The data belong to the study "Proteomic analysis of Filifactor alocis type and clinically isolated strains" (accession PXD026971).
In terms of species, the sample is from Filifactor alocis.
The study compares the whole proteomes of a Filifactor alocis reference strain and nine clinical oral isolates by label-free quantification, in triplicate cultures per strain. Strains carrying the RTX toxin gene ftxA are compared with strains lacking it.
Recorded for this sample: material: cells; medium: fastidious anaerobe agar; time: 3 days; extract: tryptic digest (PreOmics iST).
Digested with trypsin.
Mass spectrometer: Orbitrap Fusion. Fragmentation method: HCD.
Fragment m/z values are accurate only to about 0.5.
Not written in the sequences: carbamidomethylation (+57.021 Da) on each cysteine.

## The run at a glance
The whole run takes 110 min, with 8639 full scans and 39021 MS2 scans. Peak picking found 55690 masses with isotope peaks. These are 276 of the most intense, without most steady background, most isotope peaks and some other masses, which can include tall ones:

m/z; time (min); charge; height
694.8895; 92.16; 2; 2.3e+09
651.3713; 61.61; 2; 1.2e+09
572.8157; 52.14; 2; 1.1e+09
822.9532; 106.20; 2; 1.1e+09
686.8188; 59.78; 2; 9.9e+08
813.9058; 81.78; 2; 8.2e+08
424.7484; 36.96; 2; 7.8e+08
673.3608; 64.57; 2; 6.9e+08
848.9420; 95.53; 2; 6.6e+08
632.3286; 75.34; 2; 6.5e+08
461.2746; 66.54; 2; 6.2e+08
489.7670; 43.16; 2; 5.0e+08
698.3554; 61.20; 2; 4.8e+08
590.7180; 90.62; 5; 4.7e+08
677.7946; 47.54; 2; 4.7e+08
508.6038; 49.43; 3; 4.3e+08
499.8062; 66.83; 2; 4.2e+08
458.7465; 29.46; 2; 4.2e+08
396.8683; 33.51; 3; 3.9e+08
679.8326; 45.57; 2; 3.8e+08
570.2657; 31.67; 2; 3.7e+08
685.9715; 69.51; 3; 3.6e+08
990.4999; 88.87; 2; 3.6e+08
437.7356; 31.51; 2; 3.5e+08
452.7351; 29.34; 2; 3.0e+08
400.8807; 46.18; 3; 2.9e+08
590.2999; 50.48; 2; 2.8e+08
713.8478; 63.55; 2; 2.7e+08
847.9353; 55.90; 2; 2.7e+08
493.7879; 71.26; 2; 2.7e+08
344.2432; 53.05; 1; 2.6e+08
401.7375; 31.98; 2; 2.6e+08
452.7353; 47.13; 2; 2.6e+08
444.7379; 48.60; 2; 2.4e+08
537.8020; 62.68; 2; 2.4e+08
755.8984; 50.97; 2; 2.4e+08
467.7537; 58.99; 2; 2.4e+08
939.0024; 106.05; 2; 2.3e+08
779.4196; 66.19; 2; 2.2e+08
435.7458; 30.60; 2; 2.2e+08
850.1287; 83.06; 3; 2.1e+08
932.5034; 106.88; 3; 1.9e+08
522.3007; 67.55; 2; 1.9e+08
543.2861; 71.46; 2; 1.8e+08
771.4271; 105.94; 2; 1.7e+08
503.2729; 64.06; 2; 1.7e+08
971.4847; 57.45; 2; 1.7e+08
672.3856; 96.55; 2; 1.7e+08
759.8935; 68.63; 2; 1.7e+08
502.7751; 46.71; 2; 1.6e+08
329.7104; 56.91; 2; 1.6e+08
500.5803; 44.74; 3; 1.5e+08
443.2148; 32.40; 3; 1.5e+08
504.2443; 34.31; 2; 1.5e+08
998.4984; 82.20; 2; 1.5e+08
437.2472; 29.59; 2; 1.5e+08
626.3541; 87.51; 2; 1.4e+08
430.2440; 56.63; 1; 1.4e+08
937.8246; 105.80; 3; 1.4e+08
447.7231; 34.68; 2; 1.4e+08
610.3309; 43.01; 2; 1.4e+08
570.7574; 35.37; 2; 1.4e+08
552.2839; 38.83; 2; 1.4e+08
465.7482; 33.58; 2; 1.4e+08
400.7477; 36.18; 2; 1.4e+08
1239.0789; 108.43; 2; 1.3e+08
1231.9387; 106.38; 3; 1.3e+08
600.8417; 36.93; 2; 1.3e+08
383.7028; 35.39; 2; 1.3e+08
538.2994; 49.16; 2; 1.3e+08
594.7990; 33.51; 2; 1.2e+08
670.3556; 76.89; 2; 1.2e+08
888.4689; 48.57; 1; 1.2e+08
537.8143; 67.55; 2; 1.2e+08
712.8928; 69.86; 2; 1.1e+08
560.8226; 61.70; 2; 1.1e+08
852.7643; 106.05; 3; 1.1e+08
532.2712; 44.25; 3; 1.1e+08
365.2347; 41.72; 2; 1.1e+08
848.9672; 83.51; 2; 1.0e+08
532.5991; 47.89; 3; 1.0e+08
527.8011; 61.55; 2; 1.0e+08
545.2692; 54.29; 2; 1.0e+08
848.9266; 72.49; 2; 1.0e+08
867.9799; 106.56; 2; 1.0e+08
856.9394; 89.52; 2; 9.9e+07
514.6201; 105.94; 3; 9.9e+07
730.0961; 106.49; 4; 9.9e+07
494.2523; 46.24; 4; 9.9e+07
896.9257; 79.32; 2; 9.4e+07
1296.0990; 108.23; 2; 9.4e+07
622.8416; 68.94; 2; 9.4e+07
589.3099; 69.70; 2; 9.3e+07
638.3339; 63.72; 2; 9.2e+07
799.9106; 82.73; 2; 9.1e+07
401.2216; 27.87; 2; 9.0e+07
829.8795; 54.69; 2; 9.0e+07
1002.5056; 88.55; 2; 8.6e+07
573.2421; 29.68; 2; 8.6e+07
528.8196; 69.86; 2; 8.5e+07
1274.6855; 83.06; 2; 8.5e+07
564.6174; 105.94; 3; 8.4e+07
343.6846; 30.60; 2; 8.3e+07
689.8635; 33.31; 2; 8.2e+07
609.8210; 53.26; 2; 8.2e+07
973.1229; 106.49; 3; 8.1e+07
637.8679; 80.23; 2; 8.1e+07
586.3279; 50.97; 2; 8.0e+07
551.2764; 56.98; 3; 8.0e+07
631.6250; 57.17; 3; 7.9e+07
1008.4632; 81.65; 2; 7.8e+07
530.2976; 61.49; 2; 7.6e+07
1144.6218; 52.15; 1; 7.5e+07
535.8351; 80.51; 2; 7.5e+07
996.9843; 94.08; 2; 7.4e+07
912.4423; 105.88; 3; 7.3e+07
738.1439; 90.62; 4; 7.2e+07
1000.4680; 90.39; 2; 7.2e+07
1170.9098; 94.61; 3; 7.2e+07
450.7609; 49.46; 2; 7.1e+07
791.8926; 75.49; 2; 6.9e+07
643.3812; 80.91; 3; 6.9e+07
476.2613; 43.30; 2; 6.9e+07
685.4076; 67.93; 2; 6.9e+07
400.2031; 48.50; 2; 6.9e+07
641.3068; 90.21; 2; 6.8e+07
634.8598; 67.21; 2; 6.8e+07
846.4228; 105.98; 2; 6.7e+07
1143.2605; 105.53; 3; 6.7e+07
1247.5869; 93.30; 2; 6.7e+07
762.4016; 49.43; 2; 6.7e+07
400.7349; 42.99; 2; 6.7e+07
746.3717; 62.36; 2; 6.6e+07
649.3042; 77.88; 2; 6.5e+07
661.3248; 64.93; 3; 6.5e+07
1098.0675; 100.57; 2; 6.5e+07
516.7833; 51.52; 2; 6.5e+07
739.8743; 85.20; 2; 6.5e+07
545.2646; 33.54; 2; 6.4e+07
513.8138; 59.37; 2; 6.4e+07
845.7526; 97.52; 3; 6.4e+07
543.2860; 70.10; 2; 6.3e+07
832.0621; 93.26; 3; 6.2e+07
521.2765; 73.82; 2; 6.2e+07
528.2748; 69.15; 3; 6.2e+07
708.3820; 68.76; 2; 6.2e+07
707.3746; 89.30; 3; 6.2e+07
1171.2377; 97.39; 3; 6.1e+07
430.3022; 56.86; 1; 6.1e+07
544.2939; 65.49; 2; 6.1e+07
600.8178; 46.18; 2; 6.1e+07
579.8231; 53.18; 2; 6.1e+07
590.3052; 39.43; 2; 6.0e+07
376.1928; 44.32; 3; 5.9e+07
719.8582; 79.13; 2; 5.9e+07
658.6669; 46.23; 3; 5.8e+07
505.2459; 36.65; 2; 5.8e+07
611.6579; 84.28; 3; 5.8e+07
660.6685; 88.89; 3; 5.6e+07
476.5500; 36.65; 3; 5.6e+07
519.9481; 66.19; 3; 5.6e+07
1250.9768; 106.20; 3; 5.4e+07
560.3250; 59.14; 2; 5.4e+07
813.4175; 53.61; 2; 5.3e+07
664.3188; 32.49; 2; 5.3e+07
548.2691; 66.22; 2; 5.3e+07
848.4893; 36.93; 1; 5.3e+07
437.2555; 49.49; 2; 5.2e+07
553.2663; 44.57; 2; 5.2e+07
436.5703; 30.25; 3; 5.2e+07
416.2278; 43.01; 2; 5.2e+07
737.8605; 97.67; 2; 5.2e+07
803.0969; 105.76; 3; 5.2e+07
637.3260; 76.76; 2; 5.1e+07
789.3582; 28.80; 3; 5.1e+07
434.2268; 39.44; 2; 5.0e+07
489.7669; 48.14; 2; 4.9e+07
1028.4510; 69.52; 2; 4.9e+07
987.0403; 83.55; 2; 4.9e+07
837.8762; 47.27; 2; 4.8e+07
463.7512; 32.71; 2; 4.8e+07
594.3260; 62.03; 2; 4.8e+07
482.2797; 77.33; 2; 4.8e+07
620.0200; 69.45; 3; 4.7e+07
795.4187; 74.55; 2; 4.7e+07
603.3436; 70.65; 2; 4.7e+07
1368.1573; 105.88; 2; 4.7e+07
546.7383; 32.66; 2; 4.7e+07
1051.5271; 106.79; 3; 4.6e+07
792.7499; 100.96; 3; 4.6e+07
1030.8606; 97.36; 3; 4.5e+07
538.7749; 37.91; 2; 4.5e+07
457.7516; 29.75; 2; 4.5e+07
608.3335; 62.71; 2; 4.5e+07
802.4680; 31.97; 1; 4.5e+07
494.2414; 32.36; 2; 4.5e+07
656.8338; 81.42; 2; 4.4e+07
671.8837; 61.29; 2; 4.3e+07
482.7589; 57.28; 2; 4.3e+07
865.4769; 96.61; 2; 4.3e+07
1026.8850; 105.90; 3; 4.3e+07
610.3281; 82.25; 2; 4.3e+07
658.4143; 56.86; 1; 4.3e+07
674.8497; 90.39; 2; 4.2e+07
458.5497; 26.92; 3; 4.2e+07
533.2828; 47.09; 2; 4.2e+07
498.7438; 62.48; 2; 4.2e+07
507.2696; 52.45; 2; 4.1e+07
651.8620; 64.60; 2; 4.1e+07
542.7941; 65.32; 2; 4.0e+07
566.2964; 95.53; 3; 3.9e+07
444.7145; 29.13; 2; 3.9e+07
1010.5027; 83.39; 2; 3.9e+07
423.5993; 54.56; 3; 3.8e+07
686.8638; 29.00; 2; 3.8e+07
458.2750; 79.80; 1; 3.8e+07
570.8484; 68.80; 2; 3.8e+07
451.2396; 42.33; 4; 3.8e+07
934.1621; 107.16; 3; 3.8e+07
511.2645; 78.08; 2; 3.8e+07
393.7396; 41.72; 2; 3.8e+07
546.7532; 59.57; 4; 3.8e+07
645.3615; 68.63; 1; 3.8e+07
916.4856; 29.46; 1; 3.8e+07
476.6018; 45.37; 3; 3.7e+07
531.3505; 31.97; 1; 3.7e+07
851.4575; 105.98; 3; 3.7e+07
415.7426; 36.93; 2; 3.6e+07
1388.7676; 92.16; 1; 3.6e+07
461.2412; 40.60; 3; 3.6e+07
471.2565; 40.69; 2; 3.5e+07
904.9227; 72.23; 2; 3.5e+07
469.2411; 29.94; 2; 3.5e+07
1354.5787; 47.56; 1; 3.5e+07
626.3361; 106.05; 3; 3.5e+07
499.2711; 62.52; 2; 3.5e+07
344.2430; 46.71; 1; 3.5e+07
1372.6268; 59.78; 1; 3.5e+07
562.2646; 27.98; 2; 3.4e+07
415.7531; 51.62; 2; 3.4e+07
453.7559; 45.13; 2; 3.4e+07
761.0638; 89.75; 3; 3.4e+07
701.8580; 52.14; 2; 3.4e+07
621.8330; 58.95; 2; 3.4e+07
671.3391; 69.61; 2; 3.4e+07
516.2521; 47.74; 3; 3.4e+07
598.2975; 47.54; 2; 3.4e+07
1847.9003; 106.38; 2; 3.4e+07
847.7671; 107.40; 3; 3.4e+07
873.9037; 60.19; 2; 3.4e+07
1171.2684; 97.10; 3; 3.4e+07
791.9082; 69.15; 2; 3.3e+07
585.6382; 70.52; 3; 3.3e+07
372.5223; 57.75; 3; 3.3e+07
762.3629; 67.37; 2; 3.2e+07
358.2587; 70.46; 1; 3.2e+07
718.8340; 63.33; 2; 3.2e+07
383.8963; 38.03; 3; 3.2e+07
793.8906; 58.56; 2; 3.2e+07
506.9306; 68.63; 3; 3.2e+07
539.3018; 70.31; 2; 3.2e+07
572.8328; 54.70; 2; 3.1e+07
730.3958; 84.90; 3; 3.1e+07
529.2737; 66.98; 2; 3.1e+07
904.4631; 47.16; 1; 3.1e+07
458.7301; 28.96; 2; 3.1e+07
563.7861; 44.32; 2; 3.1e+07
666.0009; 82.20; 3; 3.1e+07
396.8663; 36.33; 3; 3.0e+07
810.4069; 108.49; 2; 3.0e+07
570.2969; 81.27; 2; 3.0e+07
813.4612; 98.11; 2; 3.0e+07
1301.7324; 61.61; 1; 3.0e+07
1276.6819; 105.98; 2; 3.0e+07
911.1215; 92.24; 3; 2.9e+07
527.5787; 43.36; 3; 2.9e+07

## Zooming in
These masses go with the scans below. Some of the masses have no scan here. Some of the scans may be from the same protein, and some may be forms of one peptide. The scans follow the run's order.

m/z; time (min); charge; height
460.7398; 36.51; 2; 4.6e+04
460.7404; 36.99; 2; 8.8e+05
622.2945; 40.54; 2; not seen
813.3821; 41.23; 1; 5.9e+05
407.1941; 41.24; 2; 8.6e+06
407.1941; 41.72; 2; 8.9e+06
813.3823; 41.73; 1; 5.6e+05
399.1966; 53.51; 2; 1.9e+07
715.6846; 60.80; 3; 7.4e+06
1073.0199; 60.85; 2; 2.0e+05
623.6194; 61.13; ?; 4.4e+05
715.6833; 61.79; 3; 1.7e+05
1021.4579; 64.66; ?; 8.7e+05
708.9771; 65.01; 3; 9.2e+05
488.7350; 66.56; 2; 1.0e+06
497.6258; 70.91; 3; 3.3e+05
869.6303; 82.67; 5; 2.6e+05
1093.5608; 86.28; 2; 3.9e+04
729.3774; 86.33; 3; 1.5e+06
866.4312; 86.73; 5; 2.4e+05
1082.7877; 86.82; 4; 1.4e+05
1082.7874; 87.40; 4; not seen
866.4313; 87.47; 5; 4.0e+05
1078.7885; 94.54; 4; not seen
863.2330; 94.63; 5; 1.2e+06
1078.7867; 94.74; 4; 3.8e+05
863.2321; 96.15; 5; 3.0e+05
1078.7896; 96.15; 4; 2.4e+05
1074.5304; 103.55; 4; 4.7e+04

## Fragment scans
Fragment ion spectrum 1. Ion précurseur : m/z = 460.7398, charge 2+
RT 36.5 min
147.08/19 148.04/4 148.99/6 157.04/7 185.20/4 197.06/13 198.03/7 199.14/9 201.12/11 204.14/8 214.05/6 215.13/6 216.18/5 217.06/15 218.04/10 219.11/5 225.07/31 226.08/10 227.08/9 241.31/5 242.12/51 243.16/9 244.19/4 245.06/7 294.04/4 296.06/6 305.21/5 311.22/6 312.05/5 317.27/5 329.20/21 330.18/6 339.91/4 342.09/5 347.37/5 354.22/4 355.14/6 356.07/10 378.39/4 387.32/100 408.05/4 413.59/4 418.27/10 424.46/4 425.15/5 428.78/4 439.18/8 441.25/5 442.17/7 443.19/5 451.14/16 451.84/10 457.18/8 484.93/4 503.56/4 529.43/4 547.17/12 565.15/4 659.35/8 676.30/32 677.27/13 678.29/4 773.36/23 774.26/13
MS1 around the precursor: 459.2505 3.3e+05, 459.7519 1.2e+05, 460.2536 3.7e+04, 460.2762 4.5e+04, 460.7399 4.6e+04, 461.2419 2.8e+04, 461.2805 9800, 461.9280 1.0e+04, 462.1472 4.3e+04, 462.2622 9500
Peptide: FPEETVAK
Est. probability: 99%
Fragment ions: 147.08 = y1 | 217.06 = a2 | 245.06 = b2 | 317.27 = y3 | 356.07 = b3-H2O | 387.32 = y7^2 | 418.27 = y4 | 451.84 = parent-H2O^2 | 547.17 = y5 | 659.35 = y6-NH3 | 676.30 = y6 | 677.27 = y6 M+1 | 773.36 = y7

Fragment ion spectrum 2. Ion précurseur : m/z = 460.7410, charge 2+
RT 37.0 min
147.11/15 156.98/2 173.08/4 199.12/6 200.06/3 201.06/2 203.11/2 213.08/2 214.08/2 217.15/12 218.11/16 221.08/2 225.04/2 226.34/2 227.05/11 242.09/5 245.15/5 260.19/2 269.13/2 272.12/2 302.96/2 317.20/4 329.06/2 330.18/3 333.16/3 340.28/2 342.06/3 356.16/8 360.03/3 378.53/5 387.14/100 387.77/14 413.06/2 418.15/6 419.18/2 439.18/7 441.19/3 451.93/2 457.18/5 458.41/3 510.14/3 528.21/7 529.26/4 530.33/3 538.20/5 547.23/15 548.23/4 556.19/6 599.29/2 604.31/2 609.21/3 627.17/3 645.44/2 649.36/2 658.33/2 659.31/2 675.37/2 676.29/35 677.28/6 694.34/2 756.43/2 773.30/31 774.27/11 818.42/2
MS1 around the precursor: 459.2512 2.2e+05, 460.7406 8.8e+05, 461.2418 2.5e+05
Same precursor as scan 1 and at about the same time. Recurring here: that scan's b2, y1, y3, y4, y5, y6, y7 and y7^2.
Peptide: FPEETVAK
Est. probability: 99%
Fragment ions: 147.11 = y1 | 217.15 = a2 | 218.11 = y2 | 227.05 = b2-H2O | 245.15 = b2 | 317.20 = y3 | 356.16 = b3-H2O | 387.14 = y7^2 | 418.15 = y4 | 419.18 = y4 M+1 | 547.23 = y5 | 548.23 = y5 M+1 | 658.33 = y6-H2O | 676.29 = y6 | 677.28 = y6 M+1 | 773.30 = y7

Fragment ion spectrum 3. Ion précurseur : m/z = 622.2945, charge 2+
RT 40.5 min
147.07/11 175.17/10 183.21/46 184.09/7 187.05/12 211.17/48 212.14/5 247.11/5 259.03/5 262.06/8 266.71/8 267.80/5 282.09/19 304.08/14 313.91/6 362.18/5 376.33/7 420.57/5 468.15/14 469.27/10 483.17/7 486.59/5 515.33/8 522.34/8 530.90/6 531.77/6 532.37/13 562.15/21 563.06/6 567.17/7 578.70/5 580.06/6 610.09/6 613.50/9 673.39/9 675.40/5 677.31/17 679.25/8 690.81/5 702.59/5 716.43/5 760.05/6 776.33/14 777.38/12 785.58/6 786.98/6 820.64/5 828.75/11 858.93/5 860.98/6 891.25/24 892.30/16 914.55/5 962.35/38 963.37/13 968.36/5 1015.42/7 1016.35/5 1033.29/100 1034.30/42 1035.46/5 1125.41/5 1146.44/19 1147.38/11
Peptide: PLAADVDEEER
Est. probability: 99%
Fragment ions: 175.17 = y1 | 183.21 = a2 | 211.17 = b2 | 282.09 = b3 | 304.08 = y2 | 468.15 = b5 | 562.15 = y4 | 563.06 = y4 M+1 | 567.17 = b6 | 613.50 = parent-H2O^2 | 677.31 = y5 | 776.33 = y6 | 891.25 = y7 | 892.30 = y7 M+1 | 962.35 = y8 | 963.37 = y8 M+1 | 1015.42 = y9-H2O | 1033.29 = y9 | 1034.30 = y9 M+1 | 1146.44 = y10 | 1147.38 = y10 M+1

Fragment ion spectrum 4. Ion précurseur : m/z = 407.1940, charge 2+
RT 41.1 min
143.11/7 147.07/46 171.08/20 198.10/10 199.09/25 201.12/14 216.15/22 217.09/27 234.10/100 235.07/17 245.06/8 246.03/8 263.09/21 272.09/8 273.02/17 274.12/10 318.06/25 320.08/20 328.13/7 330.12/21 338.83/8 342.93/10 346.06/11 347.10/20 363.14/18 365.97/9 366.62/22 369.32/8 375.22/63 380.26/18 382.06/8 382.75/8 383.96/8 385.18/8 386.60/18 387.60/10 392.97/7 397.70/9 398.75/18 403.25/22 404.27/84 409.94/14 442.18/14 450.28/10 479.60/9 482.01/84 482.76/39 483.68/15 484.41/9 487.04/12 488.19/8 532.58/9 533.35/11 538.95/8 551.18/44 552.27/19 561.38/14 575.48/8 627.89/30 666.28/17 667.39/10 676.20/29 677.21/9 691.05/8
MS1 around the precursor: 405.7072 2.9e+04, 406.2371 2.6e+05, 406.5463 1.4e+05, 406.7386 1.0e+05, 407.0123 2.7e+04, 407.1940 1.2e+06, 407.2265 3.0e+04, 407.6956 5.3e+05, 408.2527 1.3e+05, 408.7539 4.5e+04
Peptide: M(ox)DFGLSK
Est. probability: 99%
Fragment ions: 147.07 = y1 | 234.10 = y2 | 245.06 = b2-H2O | 246.03 = b2-NH3 | 263.09 = b2 | 347.10 = y3 | 382.06 = a3 | 404.27 = y4 | 409.94 = b3 | 551.18 = y5 | 552.27 = y5 M+1 | 666.28 = y6

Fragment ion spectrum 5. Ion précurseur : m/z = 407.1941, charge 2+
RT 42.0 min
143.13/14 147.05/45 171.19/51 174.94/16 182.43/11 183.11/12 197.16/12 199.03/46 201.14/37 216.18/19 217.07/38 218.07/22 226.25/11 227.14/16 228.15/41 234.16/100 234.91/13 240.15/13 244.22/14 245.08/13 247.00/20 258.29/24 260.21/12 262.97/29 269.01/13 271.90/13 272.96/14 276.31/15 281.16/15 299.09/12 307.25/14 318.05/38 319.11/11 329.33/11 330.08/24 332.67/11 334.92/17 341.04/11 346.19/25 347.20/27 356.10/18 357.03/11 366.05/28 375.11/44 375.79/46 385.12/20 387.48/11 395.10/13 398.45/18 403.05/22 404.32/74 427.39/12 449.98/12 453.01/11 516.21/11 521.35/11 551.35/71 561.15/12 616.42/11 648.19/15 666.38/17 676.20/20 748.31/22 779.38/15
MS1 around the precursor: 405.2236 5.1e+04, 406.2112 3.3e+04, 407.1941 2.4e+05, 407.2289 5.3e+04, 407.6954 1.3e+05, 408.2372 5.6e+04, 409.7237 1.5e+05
The same precursor as scan 4. Recurring here: that scan's b2, y1, y2, y3, y4, y5 and y6.
Peptide: M(ox)DFGLSK
Est. probability: 99%
Fragment ions: 147.05 = y1 | 216.18 = y2-H2O | 217.07 = y2-NH3 | 234.16 = y2 | 262.97 = b2 | 276.31 = y5^2 | 347.20 = y3 | 398.45 = parent-H2O^2 | 404.32 = y4 | 551.35 = y5 | 666.38 = y6

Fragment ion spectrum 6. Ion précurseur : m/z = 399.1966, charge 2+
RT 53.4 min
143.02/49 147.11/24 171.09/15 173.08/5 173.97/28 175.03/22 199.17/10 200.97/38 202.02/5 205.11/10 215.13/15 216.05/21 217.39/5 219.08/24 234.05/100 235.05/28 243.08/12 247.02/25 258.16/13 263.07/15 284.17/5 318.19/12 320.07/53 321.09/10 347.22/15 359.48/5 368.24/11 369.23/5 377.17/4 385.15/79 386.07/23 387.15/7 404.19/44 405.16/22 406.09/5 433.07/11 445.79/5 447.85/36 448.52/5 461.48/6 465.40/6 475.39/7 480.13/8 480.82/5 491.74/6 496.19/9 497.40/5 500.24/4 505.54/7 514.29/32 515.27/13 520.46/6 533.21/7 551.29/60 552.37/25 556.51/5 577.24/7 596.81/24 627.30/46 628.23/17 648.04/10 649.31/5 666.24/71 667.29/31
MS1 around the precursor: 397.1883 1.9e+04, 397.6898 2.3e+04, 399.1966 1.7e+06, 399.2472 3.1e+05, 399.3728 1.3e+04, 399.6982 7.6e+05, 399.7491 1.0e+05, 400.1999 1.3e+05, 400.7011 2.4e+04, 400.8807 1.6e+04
Compared with scan 4, the neutral mass is about 15.99 Da lighter. The peaks in common include that scan's y1, y2, y3, y4, y5 and y6. Moved by the same mass: that scan's b2 to 247.02.
Peptide: MDFGLSK
Est. probability: 99%
Fragment ions: 147.11 = y1 | 216.05 = y2-H2O | 219.08 = a2 | 234.05 = y2 | 247.02 = b2 | 347.22 = y3 | 404.19 = y4 | 433.07 = b4-H2O | 533.21 = y5-H2O | 551.29 = y5 | 552.37 = y5 M+1 | 649.31 = y6-NH3 | 666.24 = y6 | 667.29 = y6 M+1

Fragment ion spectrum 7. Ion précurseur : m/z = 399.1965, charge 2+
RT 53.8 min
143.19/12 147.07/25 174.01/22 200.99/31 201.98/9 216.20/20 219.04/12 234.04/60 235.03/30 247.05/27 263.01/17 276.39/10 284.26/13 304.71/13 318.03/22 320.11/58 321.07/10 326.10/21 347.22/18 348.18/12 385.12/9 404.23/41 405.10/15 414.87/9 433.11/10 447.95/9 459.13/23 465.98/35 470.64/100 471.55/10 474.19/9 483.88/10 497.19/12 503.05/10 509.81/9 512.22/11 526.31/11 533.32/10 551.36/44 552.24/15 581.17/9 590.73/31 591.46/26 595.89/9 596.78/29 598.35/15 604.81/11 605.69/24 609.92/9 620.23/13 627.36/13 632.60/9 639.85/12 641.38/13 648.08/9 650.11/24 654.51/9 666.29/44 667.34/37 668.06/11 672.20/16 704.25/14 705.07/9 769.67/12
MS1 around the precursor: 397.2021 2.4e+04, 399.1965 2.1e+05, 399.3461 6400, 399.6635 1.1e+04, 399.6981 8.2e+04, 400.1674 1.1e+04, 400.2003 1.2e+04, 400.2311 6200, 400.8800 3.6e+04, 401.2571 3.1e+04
Same precursor as scan 6 and at about the same time. Recurring here: that scan's b2, y1, y2, y3, y4, y5 and y6.
Peptide: MDFGLSK
Est. probability: 99%
Fragment ions: 147.07 = y1 | 219.04 = a2 | 234.04 = y2 | 247.05 = b2 | 347.22 = y3 | 404.23 = y4 | 405.10 = y4 M+1 | 433.11 = b4-H2O | 533.32 = y5-H2O | 551.36 = y5 | 552.24 = y5 M+1 | 666.29 = y6

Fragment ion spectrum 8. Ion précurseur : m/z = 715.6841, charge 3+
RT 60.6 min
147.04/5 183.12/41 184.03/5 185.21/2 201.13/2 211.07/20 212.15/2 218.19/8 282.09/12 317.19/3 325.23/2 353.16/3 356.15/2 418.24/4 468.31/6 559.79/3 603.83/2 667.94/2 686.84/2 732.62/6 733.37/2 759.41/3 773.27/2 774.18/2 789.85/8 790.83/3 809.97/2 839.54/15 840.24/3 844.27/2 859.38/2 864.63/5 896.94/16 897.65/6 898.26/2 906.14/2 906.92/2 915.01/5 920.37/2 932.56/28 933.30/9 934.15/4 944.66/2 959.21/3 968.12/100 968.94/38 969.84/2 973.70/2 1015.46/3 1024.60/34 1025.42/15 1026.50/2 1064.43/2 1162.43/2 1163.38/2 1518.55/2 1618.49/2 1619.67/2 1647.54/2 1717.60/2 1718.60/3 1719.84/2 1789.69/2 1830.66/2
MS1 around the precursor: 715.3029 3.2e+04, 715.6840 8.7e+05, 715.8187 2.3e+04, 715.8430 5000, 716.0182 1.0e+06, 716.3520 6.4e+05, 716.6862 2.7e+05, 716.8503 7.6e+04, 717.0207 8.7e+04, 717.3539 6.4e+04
Compared with scan 3, the neutral mass is about 901.46 Da heavier. The peaks in common include that scan's b2, b3 and b5.
Peptide: PLAADVDEEERFPEETVAK
Est. probability: 99%
Fragment ions: 147.04 = y1 | 183.12 = a2 | 211.07 = b2 | 218.19 = y2 | 282.09 = b3 | 317.19 = y3 | 325.23 = a4 | 353.16 = b4 | 418.24 = y4 | 468.31 = b5 | 732.62 = y12^2 | 773.27 = y7 | 789.85 = y13^2 | 839.54 = y14^2 | 864.63 = b15^2 | 896.94 = y15^2 | 915.01 = b16^2 | 920.37 = y8 | 932.56 = y16^2 | 968.12 = y17^2 | 1015.46 = y18-H2O^2 | 1024.60 = y18^2

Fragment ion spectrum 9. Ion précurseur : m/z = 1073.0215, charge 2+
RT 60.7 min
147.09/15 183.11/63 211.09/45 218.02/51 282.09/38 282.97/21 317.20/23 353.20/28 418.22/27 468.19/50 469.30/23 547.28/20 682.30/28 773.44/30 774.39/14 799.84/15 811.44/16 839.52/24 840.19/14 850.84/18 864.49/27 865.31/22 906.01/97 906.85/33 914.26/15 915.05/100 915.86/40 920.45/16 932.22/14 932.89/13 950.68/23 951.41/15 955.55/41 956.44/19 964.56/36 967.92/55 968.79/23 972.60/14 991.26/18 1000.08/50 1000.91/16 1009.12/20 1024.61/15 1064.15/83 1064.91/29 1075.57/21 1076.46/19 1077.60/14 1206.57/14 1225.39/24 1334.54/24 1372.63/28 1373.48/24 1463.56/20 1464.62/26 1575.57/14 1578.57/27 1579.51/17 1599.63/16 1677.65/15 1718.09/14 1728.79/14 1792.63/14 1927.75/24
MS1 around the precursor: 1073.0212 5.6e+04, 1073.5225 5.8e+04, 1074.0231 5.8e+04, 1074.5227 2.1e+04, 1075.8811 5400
The same neutral mass as scan 8, at another charge and at about the same time. The peaks in common include scan 8's y3, y4, y7, y8, y14^2, y16^2, y17^2 and y18^2.
Peptide: PLAADVDEEERFPEETVAK
Est. probability: 99%
Fragment ions: 147.09 = y1 | 183.11 = a2 | 211.09 = b2 | 218.02 = y2 | 282.09 = b3 | 317.20 = y3 | 353.20 = b4 | 418.22 = y4 | 468.19 = b5 | 547.28 = y5 | 682.30 = b7 | 773.44 = y7 | 774.39 = y7 M+1 | 799.84 = b14^2 | 811.44 = b8 | 839.52 = y14^2 | 864.49 = b15^2 | 915.05 = b16^2 | 920.45 = y8 | 932.89 = y16^2 | 964.56 = b17^2 | 967.92 = y17^2 | 1000.08 = b18^2 | 1024.61 = y18^2 | 1064.15 = parent-H2O^2 | 1225.39 = b11 | 1334.54 = y11 | 1372.63 = b12 | 1373.48 = b12 M+1 | 1463.56 = y12 | 1578.57 = y13 | 1579.51 = y13 M+1 | 1677.65 = y14 | 1792.63 = y15 | 1927.75 = b17

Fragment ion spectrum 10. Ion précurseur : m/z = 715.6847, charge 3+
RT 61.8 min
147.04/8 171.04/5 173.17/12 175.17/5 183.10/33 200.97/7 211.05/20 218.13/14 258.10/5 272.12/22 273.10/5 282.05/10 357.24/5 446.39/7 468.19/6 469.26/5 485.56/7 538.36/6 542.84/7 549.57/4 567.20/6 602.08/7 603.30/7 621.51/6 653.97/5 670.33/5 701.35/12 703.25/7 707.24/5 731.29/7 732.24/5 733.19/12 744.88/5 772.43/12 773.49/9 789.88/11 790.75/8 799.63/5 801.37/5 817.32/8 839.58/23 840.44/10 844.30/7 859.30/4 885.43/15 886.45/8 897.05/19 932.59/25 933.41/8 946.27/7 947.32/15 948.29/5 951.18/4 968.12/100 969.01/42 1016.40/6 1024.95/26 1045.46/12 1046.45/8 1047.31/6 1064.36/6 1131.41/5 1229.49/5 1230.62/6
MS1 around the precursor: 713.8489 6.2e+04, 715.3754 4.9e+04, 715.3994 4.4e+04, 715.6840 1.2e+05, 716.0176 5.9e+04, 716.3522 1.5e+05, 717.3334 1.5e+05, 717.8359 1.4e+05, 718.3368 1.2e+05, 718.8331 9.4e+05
Same precursor as scan 8. The peaks in common include scan 8's y1, y2, y13^2, y14^2, y15^2, y16^2, y17^2 and y18^2.
Peptide: PLAADVDEEERFPEETVAK
Est. probability: 99%
Fragment ions: 147.04 = y1 | 183.10 = a2 | 211.05 = b2 | 218.13 = y2 | 282.05 = b3 | 468.19 = b5 | 567.20 = b6 | 603.30 = y10^2 | 789.88 = y13^2 | 839.58 = y14^2 | 897.05 = y15^2 | 932.59 = y16^2 | 968.12 = y17^2 | 1024.95 = y18^2

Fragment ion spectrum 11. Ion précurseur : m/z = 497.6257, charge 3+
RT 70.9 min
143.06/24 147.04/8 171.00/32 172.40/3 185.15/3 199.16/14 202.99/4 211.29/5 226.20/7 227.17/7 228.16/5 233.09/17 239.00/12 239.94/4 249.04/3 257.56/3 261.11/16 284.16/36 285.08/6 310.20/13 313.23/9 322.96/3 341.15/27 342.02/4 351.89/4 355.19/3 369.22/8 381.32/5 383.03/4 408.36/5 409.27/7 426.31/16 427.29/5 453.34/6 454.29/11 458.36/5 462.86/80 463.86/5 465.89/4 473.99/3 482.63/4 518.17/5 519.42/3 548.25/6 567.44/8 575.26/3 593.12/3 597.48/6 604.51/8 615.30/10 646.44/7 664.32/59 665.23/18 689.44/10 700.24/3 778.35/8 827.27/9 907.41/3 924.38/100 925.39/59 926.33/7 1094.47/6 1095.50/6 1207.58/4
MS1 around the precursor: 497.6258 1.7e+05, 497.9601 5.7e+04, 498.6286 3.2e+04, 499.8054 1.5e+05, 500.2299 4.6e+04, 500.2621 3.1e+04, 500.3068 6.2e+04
Peptide: IGLLGIPYPKEYK
Est. probability: 99%
Fragment ions: 143.06 = a2 | 147.04 = y1 | 171.00 = b2 | 199.16 = b4^2 | 284.16 = b3 or b6^2 | 310.20 = y2 | 426.31 = a5 | 454.29 = b5 | 462.86 = y7^2 or b9^2 | 519.42 = y8^2 | 604.51 = y10^2 | 664.32 = y5 | 665.23 = y5 M+1 | 689.44 = y12^2 | 827.27 = y6 | 924.38 = y7 | 925.39 = y7 M+1 | 1094.47 = y9 | 1207.58 = y10

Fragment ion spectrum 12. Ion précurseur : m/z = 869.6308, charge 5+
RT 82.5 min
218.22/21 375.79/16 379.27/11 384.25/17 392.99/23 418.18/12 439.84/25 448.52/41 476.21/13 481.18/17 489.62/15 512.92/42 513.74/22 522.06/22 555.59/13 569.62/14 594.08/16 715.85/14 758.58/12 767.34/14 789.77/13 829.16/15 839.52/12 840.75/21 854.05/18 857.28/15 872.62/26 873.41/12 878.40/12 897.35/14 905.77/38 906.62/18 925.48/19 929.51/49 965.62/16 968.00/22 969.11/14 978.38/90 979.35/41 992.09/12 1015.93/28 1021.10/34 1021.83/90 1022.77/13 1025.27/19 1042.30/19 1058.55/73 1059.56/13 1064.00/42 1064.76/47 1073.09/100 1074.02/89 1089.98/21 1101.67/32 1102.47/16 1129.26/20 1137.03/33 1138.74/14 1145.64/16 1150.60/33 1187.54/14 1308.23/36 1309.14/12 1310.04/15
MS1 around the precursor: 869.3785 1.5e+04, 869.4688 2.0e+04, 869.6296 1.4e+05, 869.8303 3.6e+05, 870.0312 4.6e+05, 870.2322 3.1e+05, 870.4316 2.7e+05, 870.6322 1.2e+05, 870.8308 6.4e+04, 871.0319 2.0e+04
Relative to scan 10, this peptide measures about 2199.09 Da heavier. Shared peaks include scan 10's y2, y14^2 and y17^2.
Peptide: QHILM(ox)QQM(ox)LQEFAVNEVKPLAADVDEEERFPEETVAK
Est. probability: 99%
Fragment ions: 218.22 = y2 | 379.27 = b3 | 384.25 = b6^2 | 418.18 = y4 | 448.52 = b7^2 | 522.06 = b8^2 | 715.85 = y19^3 | 758.58 = y20^3 | 767.34 = b6 | 839.52 = y14^2 | 872.62 = y23^3 | 878.40 = b7-NH3 | 905.77 = y24^3 | 929.51 = y25^3 | 968.00 = y17^2 | 978.38 = y26^3 | 1042.30 = b8 | 1064.00 = y28^3 or y19-H2O^2 | 1073.09 = y19^2 | 1101.67 = y29^3 | 1137.03 = y20^2 | 1150.60 = y30^3 | 1187.54 = y10-H2O or y31-H2O^3 | 1308.23 = y23^2

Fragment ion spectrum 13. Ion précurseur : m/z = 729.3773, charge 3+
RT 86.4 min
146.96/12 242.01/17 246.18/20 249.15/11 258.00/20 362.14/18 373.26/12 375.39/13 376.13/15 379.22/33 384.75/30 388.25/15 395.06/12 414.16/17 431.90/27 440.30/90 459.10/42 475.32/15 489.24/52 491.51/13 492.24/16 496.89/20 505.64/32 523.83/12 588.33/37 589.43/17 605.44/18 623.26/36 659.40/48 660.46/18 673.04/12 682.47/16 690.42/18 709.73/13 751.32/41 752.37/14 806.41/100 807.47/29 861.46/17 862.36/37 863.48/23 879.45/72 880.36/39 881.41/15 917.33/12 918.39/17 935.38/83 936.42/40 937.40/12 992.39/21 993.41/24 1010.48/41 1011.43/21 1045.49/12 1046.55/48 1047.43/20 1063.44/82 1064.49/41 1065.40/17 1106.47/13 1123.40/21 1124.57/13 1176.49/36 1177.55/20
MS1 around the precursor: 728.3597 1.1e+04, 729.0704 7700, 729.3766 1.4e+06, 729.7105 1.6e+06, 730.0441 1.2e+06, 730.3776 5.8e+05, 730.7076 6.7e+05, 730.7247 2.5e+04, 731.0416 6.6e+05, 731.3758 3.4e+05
Peptide: QHILMQQMLQEFAVNEVK
Est. probability: 99%
Fragment ions: 146.96 = y1 | 246.18 = y2 | 249.15 = b2-NH3 | 362.14 = b3-NH3 | 376.13 = b6^2 | 379.22 = b3 | 440.30 = b7^2 | 475.32 = b4-NH3 | 489.24 = y4 | 492.24 = b4 | 505.64 = b8^2 | 588.33 = y5 | 589.43 = y5 M+1 | 623.26 = b5 | 659.40 = y6 | 660.46 = y6 M+1 | 751.32 = b6 | 752.37 = b6 M+1 | 806.41 = y7 | 807.47 = y7 M+1 | 861.46 = b7-H2O | 862.36 = b7-NH3 | 863.48 = b7-NH3 M+1 | 879.45 = b7 | 880.36 = b7 M+1 | 918.39 = y8-NH3 | 935.38 = y8 | 936.42 = y8 M+1 | 992.39 = b8-H2O | 993.41 = b8-NH3 | 1010.48 = b8 | 1011.43 = b8 M+1 | 1045.49 = y9-H2O | 1063.44 = y9 | 1064.49 = y9 M+1 | 1123.40 = b9 | 1124.57 = b9 M+1 | 1176.49 = y10 | 1177.55 = y10 M+1

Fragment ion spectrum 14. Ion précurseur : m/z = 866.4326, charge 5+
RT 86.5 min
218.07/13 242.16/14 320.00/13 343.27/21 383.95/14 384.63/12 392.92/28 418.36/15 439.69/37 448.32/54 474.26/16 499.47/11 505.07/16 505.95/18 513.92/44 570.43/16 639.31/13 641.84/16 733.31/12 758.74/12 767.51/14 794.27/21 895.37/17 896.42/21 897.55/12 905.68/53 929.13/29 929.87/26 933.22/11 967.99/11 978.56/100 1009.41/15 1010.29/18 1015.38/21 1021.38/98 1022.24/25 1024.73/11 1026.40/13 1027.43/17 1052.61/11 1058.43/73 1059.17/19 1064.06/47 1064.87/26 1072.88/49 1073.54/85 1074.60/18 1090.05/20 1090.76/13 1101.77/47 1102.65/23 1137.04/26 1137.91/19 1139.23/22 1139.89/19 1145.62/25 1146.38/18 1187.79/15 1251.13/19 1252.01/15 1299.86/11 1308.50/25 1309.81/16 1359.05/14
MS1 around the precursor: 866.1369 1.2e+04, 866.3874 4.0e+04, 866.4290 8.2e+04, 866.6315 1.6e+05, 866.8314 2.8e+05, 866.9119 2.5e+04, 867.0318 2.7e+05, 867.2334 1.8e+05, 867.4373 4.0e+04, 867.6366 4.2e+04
Against scan 12, this peptide measures about 15.99 Da lighter. Shared peaks include scan 12's y2, y4, y17^2, y19^2, y23^2, y24^3, y26^3 and y29^3. Shifted by that mass, divided by the ion's charge: scan 12's b8 to 1026.40, b8^2 to 513.92.
Peptide: QHILM(ox)QQMLQEFAVNEVKPLAADVDEEERFPEETVAK
Est. probability: 95%
Fragment ions: 218.07 = y2 | 418.36 = y4 | 448.32 = b7^2 | 474.26 = b4-H2O | 513.92 = b8^2 | 570.43 = b9^2 | 639.31 = b5 | 767.51 = b6 | 895.37 = b7 | 905.68 = y24^3 | 967.99 = y17^2 | 978.56 = y26^3 | 1009.41 = b8-NH3 | 1021.38 = y27^3 | 1024.73 = y18^2 | 1026.40 = b8 | 1064.06 = y28^3 | 1072.88 = y19^2 | 1101.77 = y29^3 | 1137.04 = y20^2 or b29^3 | 1251.13 = y22^2 | 1308.50 = y23^2

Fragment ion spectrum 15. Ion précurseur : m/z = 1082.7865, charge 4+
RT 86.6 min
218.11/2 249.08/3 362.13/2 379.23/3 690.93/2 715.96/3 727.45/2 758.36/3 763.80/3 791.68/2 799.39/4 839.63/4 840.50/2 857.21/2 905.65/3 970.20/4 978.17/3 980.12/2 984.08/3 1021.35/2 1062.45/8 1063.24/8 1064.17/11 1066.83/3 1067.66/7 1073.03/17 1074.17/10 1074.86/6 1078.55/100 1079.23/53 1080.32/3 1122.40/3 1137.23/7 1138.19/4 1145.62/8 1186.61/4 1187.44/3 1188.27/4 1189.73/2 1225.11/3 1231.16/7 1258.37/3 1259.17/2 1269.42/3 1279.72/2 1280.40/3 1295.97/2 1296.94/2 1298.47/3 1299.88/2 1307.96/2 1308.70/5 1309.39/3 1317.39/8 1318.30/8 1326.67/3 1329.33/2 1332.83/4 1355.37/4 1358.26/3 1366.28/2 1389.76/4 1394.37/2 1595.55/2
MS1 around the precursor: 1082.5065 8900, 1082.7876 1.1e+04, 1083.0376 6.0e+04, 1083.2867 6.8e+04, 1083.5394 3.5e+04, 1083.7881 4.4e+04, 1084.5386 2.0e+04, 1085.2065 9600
Against scan 12, the neutral mass is about 16.00 Da lighter. The peaks in common include that scan's b3, y2 and y19^2. Shifted by that mass, divided by the ion's charge: scan 12's y30^3 to 1145.62.
Peptide: QHILM(ox)QQMLQEFAVNEVKPLAADVDEEERFPEETVAK
Est. probability: 50%
Next best: QHILMQQM(ox)LQEFAVNEVKPLAADVDEEERFPEETVAK (40%)
The peaks do not settle the modification site.
Fragment ions, taking the likeliest candidate: 218.11 = y2 | 249.08 = b2-NH3 | 362.13 = b3-NH3 | 379.23 = b3 | 1064.17 = y28^3 or y19-H2O^2 | 1073.03 = y19^2 | 1078.55 = parent-H2O^4 | 1145.62 = y30^3 | 1186.61 = y21^2 | 1317.39 = b23-H2O^2 or y34^3 | 1595.55 = y28^2

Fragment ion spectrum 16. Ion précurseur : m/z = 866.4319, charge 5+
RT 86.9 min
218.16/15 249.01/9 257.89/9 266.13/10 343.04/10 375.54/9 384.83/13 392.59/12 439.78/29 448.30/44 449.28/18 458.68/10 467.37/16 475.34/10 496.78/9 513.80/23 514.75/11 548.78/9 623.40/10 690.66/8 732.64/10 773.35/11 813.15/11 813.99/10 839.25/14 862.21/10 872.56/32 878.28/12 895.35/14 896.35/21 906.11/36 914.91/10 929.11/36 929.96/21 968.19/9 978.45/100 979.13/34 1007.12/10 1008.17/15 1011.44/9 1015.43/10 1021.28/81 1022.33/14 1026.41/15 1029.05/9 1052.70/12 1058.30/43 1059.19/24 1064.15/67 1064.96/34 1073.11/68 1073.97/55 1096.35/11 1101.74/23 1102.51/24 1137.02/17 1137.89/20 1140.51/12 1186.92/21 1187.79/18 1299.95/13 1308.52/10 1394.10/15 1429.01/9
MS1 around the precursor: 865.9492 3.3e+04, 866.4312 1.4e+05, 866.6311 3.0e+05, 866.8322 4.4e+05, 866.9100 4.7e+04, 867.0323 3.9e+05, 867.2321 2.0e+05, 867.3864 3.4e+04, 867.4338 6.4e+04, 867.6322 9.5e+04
The same precursor as scan 14 and at about the same time. Shared peaks include that scan's b8^2, y2, y17^2, y19^2, y23^2, y26^3, y27^3 and y29^3.
Peptide: QHILM(ox)QQMLQEFAVNEVKPLAADVDEEERFPEETVAK
Est. probability: 90%
Next best: QHILMQQM(ox)LQEFAVNEVKPLAADVDEEERFPEETVAK (10%)
The peaks do not settle the modification site.
Fragment ions, taking the likeliest candidate: 218.16 = y2 | 249.01 = b2-NH3 | 266.13 = b2 | 448.30 = b7^2 | 475.34 = b4-NH3 | 513.80 = b8^2 | 732.64 = y12^2 | 773.35 = y7 | 872.56 = y23^3 | 895.35 = b7 | 929.11 = y25^3 | 968.19 = y17^2 | 978.45 = y26^3 | 979.13 = b16^2 | 1021.28 = y27^3 | 1026.41 = b8 | 1064.15 = y28^3 or y19-H2O^2 | 1073.11 = y19^2 | 1101.74 = y29^3 | 1137.02 = y20^2 or b29^3 | 1186.92 = y21^2 | 1308.52 = y23^2

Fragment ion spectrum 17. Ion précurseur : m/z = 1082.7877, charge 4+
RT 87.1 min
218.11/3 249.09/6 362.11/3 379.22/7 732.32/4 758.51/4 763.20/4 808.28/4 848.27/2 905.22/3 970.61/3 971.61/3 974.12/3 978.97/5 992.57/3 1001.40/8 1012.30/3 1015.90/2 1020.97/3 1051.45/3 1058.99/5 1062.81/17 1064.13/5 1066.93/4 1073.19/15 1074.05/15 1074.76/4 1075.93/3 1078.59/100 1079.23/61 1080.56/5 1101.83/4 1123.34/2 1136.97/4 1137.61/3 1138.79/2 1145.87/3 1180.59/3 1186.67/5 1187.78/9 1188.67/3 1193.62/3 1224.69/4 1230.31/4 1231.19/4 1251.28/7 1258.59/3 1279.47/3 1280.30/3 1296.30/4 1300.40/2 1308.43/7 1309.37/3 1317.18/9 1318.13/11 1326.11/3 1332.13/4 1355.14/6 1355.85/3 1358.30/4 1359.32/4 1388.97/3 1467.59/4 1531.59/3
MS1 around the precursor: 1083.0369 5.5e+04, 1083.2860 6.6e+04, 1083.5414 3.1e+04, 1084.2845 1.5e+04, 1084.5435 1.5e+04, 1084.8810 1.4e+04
Peptide: QHILMQQM(ox)LQEFAVNEVKPLAADVDEEERFPEETVAK
Est. probability: 45%
Next best: QHILM(ox)QQMLQEFAVNEVKPLAADVDEEERFPEETVAK (45%)
The peaks do not settle the modification site.
Fragment ions, taking the likeliest candidate: 218.11 = y2 | 249.09 = b2-NH3 | 362.11 = b3-NH3 | 379.22 = b3 | 1073.19 = y19^2 | 1078.59 = parent-H2O^4 | 1186.67 = y21^2 | 1251.28 = y22^2 | 1308.43 = y23^2 | 1317.18 = b23-H2O^2 | 1318.13 = b23-NH3^2 | 1326.11 = b23^2

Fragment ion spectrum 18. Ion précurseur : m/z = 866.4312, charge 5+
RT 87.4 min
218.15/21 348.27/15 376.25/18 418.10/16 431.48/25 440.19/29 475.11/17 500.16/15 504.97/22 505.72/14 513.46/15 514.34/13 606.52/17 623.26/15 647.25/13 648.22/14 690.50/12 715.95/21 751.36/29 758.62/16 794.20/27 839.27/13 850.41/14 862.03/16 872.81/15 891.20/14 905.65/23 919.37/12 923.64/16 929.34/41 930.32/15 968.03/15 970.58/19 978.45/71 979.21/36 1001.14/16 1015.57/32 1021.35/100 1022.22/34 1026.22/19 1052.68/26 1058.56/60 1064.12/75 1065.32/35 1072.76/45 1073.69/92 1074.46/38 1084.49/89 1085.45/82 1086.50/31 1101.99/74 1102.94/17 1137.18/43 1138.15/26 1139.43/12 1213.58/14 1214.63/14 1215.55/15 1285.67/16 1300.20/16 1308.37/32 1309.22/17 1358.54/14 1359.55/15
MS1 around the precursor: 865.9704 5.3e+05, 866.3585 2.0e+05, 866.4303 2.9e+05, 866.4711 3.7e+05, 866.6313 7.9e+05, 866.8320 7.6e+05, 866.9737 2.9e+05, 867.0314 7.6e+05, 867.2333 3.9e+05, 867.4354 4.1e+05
The same precursor as scan 16. A modification may sit on another residue here, which would move the fragments between the two sites. The peaks in common include that scan's y17^2, y19^2, y23^2, y23^3, y25^3, y26^3, y27^3 and y29^3.
Peptide: QHILMQQM(ox)LQEFAVNEVKPLAADVDEEERFPEETVAK
Est. probability: 98%
Fragment ions: 218.15 = y2 | 376.25 = b6^2 | 418.10 = y4 | 440.19 = b7^2 | 623.26 = b5 | 715.95 = y19^3 | 751.36 = b6 | 758.62 = y20^3 | 872.81 = y23^3 | 905.65 = y24^3 or b15-H2O^2 | 929.34 = y25^3 | 968.03 = y17^2 | 978.45 = y26^3 | 1021.35 = y27^3 | 1064.12 = y28^3 or y19-H2O^2 | 1072.76 = y19^2 | 1101.99 = y29^3 | 1137.18 = y20^2 | 1139.43 = b9 | 1308.37 = y23^2

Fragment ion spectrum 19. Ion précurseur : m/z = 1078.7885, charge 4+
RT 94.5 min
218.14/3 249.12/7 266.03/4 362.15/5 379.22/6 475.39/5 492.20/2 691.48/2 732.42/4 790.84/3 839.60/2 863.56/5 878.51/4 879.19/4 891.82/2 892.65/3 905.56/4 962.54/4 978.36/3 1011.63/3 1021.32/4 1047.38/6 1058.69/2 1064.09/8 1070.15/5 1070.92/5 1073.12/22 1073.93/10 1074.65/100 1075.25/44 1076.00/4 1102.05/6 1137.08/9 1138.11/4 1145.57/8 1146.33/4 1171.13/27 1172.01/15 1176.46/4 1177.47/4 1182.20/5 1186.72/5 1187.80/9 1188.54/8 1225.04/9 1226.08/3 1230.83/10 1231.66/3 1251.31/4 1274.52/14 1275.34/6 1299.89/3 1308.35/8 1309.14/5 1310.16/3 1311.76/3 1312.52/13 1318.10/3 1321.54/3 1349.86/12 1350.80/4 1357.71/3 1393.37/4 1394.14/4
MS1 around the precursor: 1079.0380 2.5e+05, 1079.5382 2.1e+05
Compared with scan 18, the neutral mass is about 15.99 Da lighter. Shared peaks include scan 18's y2, y19^2, y20^2 and y23^2.
Peptide: QHILMQQMLQEFAVNEVKPLAADVDEEERFPEETVAK
Est. probability: 99%
Fragment ions: 218.14 = y2 | 249.12 = b2-NH3 | 266.03 = b2 | 362.15 = b3-NH3 | 379.22 = b3 | 492.20 = b4 | 732.42 = y12^2 | 839.60 = y14^2 | 1073.12 = y19^2 | 1074.65 = parent-H2O^4 | 1137.08 = y20^2 | 1145.57 = y30^3 | 1186.72 = y21^2 | 1187.80 = y10-H2O or y31^3 | 1188.54 = y10-NH3 | 1225.04 = b21^2 | 1230.83 = y32^3 | 1251.31 = y22^2 | 1274.52 = y33^3 | 1308.35 = y23^2 | 1318.10 = b23^2 | 1349.86 = y35^3 | 1357.71 = y24^2 | 1393.37 = y25^2

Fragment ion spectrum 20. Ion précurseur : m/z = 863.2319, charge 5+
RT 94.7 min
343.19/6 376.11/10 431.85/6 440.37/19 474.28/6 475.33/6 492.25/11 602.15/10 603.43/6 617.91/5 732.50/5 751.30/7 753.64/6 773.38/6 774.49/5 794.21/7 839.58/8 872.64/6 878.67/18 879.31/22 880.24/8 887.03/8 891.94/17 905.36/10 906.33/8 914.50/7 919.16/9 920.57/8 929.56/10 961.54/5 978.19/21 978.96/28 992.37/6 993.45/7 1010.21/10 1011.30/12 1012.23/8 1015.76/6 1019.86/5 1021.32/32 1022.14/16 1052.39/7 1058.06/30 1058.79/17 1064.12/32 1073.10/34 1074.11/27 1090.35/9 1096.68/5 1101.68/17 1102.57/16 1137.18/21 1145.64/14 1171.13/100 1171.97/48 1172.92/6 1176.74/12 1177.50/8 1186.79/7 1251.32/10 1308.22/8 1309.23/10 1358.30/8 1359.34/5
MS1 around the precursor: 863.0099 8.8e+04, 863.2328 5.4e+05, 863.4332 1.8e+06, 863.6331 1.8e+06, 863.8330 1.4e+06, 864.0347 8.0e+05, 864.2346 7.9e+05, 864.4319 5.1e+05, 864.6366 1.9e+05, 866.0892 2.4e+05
The same neutral mass as scan 19, at another charge and at about the same time. The peaks in common include that scan's b4, y12^2, y14^2, y19^2, y20^2, y21^2 and y23^2.
Peptide: QHILMQQMLQEFAVNEVKPLAADVDEEERFPEETVAK
Est. probability: 99%
Fragment ions: 376.11 = b6^2 | 440.37 = b7^2 | 474.28 = b4-H2O | 492.25 = b4 | 603.43 = y10^2 | 732.50 = y12^2 | 751.30 = b6 | 773.38 = y7 | 839.58 = y14^2 | 879.31 = b7 | 880.24 = b7 M+1 | 905.36 = y24^3 | 978.19 = y26^3 | 992.37 = b8-H2O | 1010.21 = b8 | 1021.32 = y27^3 | 1064.12 = y28^3 or y19-H2O^2 | 1073.10 = y19^2 | 1101.68 = y29^3 | 1137.18 = y20^2 | 1186.79 = y21^2 | 1251.32 = y22^2 or b10 | 1308.22 = y23^2 | 1309.23 = b23-H2O^2

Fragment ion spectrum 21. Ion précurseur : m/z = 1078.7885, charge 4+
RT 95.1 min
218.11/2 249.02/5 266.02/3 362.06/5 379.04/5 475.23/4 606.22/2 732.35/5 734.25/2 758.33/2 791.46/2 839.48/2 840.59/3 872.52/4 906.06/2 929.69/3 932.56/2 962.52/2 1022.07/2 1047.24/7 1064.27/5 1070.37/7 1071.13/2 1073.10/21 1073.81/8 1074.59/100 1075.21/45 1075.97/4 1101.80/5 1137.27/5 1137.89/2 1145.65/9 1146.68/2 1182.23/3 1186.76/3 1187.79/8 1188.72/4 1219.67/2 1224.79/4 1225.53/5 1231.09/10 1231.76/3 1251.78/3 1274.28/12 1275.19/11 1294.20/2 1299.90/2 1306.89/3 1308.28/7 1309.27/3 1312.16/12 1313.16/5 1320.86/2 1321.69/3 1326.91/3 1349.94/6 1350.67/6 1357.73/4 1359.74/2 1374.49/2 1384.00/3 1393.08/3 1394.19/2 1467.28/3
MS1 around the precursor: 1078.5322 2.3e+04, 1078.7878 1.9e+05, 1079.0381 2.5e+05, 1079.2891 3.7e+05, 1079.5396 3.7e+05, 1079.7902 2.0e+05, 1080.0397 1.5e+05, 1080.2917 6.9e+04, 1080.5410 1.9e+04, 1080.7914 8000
Same precursor as scan 19. Recurring here: that scan's y19^2, y20^2, y21^2, y23^2, y24^2, y30^3, y32^3 and y33^3.
Peptide: QHILMQQMLQEFAVNEVKPLAADVDEEERFPEETVAK
Est. probability: 99%
Fragment ions: 218.11 = y2 | 249.02 = b2-NH3 | 266.02 = b2 | 379.04 = b3 | 475.23 = b4-NH3 | 606.22 = b5-NH3 | 732.35 = y12^2 | 1073.10 = y19^2 | 1074.59 = parent-H2O^4 | 1137.27 = y20^2 | 1145.65 = y30^3 | 1186.76 = y21^2 | 1231.09 = y32^3 | 1274.28 = y33^3 | 1308.28 = y23^2 | 1312.16 = y34^3 | 1357.73 = y24^2

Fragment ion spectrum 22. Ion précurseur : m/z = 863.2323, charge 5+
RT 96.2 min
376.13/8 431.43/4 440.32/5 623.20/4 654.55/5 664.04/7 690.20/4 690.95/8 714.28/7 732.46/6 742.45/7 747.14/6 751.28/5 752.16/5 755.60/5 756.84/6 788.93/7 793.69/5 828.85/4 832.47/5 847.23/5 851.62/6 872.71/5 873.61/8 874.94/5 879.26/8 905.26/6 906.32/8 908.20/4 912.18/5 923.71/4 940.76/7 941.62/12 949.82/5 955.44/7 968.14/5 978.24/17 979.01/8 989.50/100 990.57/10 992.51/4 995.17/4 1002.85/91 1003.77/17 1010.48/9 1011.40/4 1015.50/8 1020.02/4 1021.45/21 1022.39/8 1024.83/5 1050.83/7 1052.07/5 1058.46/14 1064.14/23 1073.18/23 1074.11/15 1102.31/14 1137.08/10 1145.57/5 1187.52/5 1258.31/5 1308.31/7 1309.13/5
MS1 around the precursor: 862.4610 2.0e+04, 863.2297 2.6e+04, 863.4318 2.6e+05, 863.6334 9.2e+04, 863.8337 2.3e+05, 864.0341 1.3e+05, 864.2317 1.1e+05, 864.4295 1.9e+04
Same neutral mass as scan 19, in a different charge state, but 2 min later. Recurring here: scan 19's y19^2, y20^2 and y23^2.
Peptide: QHILMQQMLQEFAVNEVKPLAADVDEEERFPEETVAK
Est. probability: 90%
Fragment ions: 623.20 = b5 | 690.95 = b11^2 | 751.28 = b6 | 879.26 = b7 or b23^3 | 978.24 = y26^3 | 992.51 = b8-H2O | 1010.48 = b8 | 1011.40 = b8 M+1 | 1021.45 = y27^3 | 1058.46 = y9-H2O or y28-NH3^3 | 1064.14 = y28^3 or y19-H2O^2 | 1073.18 = y19^2 | 1137.08 = y20^2 | 1308.31 = y23^2

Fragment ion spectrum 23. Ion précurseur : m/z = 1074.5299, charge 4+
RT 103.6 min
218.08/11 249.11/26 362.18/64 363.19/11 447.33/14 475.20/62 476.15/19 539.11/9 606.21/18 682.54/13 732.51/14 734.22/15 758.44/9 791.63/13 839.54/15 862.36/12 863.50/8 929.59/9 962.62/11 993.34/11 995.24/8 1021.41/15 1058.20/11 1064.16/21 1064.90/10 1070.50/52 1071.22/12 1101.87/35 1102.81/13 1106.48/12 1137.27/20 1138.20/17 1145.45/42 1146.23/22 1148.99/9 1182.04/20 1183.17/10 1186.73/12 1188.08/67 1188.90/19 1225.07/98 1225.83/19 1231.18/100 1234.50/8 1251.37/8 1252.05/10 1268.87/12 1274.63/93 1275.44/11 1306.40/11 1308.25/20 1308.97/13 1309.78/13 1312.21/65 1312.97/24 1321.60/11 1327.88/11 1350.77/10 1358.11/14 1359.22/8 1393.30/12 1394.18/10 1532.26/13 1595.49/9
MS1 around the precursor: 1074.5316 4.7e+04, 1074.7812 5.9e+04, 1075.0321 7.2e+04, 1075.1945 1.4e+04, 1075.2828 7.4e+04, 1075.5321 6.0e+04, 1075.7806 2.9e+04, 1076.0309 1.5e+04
Relative to scan 20, the neutral mass is about 17.03 Da lighter. The peaks in common include scan 20's y12^2, y14^2, y20^2, y21^2, y23^2, y27^3 and y29^3. Moved by the same mass: that scan's b4 to 475.20, b6 to 734.22, b7 to 862.36, b8 to 993.34.
Peptide: (pyro)-QHILMQQMLQEFAVNEVKPLAADVDEEERFPEETVAK
Est. probability: 99%
Fragment ions: 218.08 = y2 | 249.11 = b2 | 362.18 = b3 | 363.19 = b3 M+1 | 475.20 = b4 | 476.15 = b4 M+1 | 606.21 = b5 | 682.54 = b11^2 | 732.51 = y12^2 | 734.22 = b6 | 758.44 = y20^3 | 791.63 = y21^3 or b13^2 | 839.54 = y14^2 | 862.36 = b7 | 863.50 = b7 M+1 | 962.62 = b16^2 | 993.34 = b8 | 1021.41 = y27^3 | 1064.16 = y19-H2O^2 or y28^3 | 1101.87 = y29^3 | 1106.48 = b9 | 1137.27 = y20^2 | 1145.45 = y30^3 | 1186.73 = y21^2 | 1188.08 = y31^3 | 1234.50 = b10 | 1251.37 = y22^2 | 1252.05 = b22^2 | 1274.63 = y33^3 | 1308.25 = y23^2 | 1312.21 = y34^3 | 1358.11 = y24^2 | 1393.30 = y25^2 | 1595.49 = y28^2

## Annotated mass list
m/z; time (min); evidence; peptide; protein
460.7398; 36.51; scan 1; FPEETVAK; Acyl-CoA dehydrogenase, C-terminal domain protein (D6GPX1)
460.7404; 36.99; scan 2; FPEETVAK; Acyl-CoA dehydrogenase, C-terminal domain protein (D6GPX1)
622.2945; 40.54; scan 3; PLAADVDEEER; Acyl-CoA dehydrogenase, C-terminal domain protein (D6GPX1)
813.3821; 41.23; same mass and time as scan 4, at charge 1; M(ox)DFGLSK; Acyl-CoA dehydrogenase, C-terminal domain protein (D6GPX1)
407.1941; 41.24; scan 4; M(ox)DFGLSK; Acyl-CoA dehydrogenase, C-terminal domain protein (D6GPX1)
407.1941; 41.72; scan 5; M(ox)DFGLSK; Acyl-CoA dehydrogenase, C-terminal domain protein (D6GPX1)
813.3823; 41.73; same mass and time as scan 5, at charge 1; M(ox)DFGLSK; Acyl-CoA dehydrogenase, C-terminal domain protein (D6GPX1)
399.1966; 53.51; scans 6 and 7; MDFGLSK; Acyl-CoA dehydrogenase, C-terminal domain protein (D6GPX1)
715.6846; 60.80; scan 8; PLAADVDEEERFPEETVAK; Acyl-CoA dehydrogenase, C-terminal domain protein (D6GPX1)
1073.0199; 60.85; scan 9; PLAADVDEEERFPEETVAK; Acyl-CoA dehydrogenase, C-terminal domain protein (D6GPX1)
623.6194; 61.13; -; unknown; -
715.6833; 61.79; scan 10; PLAADVDEEERFPEETVAK; Acyl-CoA dehydrogenase, C-terminal domain protein (D6GPX1)
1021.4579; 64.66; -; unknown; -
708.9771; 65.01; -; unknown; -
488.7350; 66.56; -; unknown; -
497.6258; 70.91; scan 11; IGLLGIPYPKEYK; Acyl-CoA dehydrogenase, C-terminal domain protein (D6GPX1)
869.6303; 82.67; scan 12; QHILM(ox)QQM(ox)LQEFAVNEVKPLAADVDEEERFPEETVAK; Acyl-CoA dehydrogenase, C-terminal domain protein (D6GPX1)
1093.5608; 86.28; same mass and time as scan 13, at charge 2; QHILMQQMLQEFAVNEVK; Acyl-CoA dehydrogenase, C-terminal domain protein (D6GPX1)
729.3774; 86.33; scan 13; QHILMQQMLQEFAVNEVK; Acyl-CoA dehydrogenase, C-terminal domain protein (D6GPX1)
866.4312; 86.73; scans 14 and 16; QHILM(ox)QQMLQEFAVNEVKPLAADVDEEERFPEETVAK; Acyl-CoA dehydrogenase, C-terminal domain protein (D6GPX1)
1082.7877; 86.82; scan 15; QHILM(ox)QQMLQEFAVNEVKPLAADVDEEERFPEETVAK (site uncertain); Acyl-CoA dehydrogenase, C-terminal domain protein (D6GPX1)
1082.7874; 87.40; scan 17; QHILMQQM(ox)LQEFAVNEVKPLAADVDEEERFPEETVAK (site uncertain); Acyl-CoA dehydrogenase, C-terminal domain protein (D6GPX1)
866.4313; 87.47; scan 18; QHILMQQM(ox)LQEFAVNEVKPLAADVDEEERFPEETVAK; Acyl-CoA dehydrogenase, C-terminal domain protein (D6GPX1)
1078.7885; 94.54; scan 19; QHILMQQMLQEFAVNEVKPLAADVDEEERFPEETVAK; Acyl-CoA dehydrogenase, C-terminal domain protein (D6GPX1)
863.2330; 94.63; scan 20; QHILMQQMLQEFAVNEVKPLAADVDEEERFPEETVAK; Acyl-CoA dehydrogenase, C-terminal domain protein (D6GPX1)
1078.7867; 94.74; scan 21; QHILMQQMLQEFAVNEVKPLAADVDEEERFPEETVAK; Acyl-CoA dehydrogenase, C-terminal domain protein (D6GPX1)
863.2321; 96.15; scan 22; QHILMQQMLQEFAVNEVKPLAADVDEEERFPEETVAK; Acyl-CoA dehydrogenase, C-terminal domain protein (D6GPX1)
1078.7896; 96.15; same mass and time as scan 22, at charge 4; QHILMQQMLQEFAVNEVKPLAADVDEEERFPEETVAK; Acyl-CoA dehydrogenase, C-terminal domain protein (D6GPX1)
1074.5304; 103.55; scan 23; (pyro)-QHILMQQMLQEFAVNEVKPLAADVDEEERFPEETVAK; Acyl-CoA dehydrogenase, C-terminal domain protein (D6GPX1)

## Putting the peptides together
- Scans 1, 2, 3, 4, 5, 6, 7, 8, 9, 10, 11, 12, 13, 14, 15, 16, 17, 18, 19, 20, 21, 22 and 23: 7 peptides of Acyl-CoA dehydrogenase, C-terminal domain protein (HMPREF0389_00744, D6GPX1). These scans cover residues 1-44 and 48-60 of its 379 residues.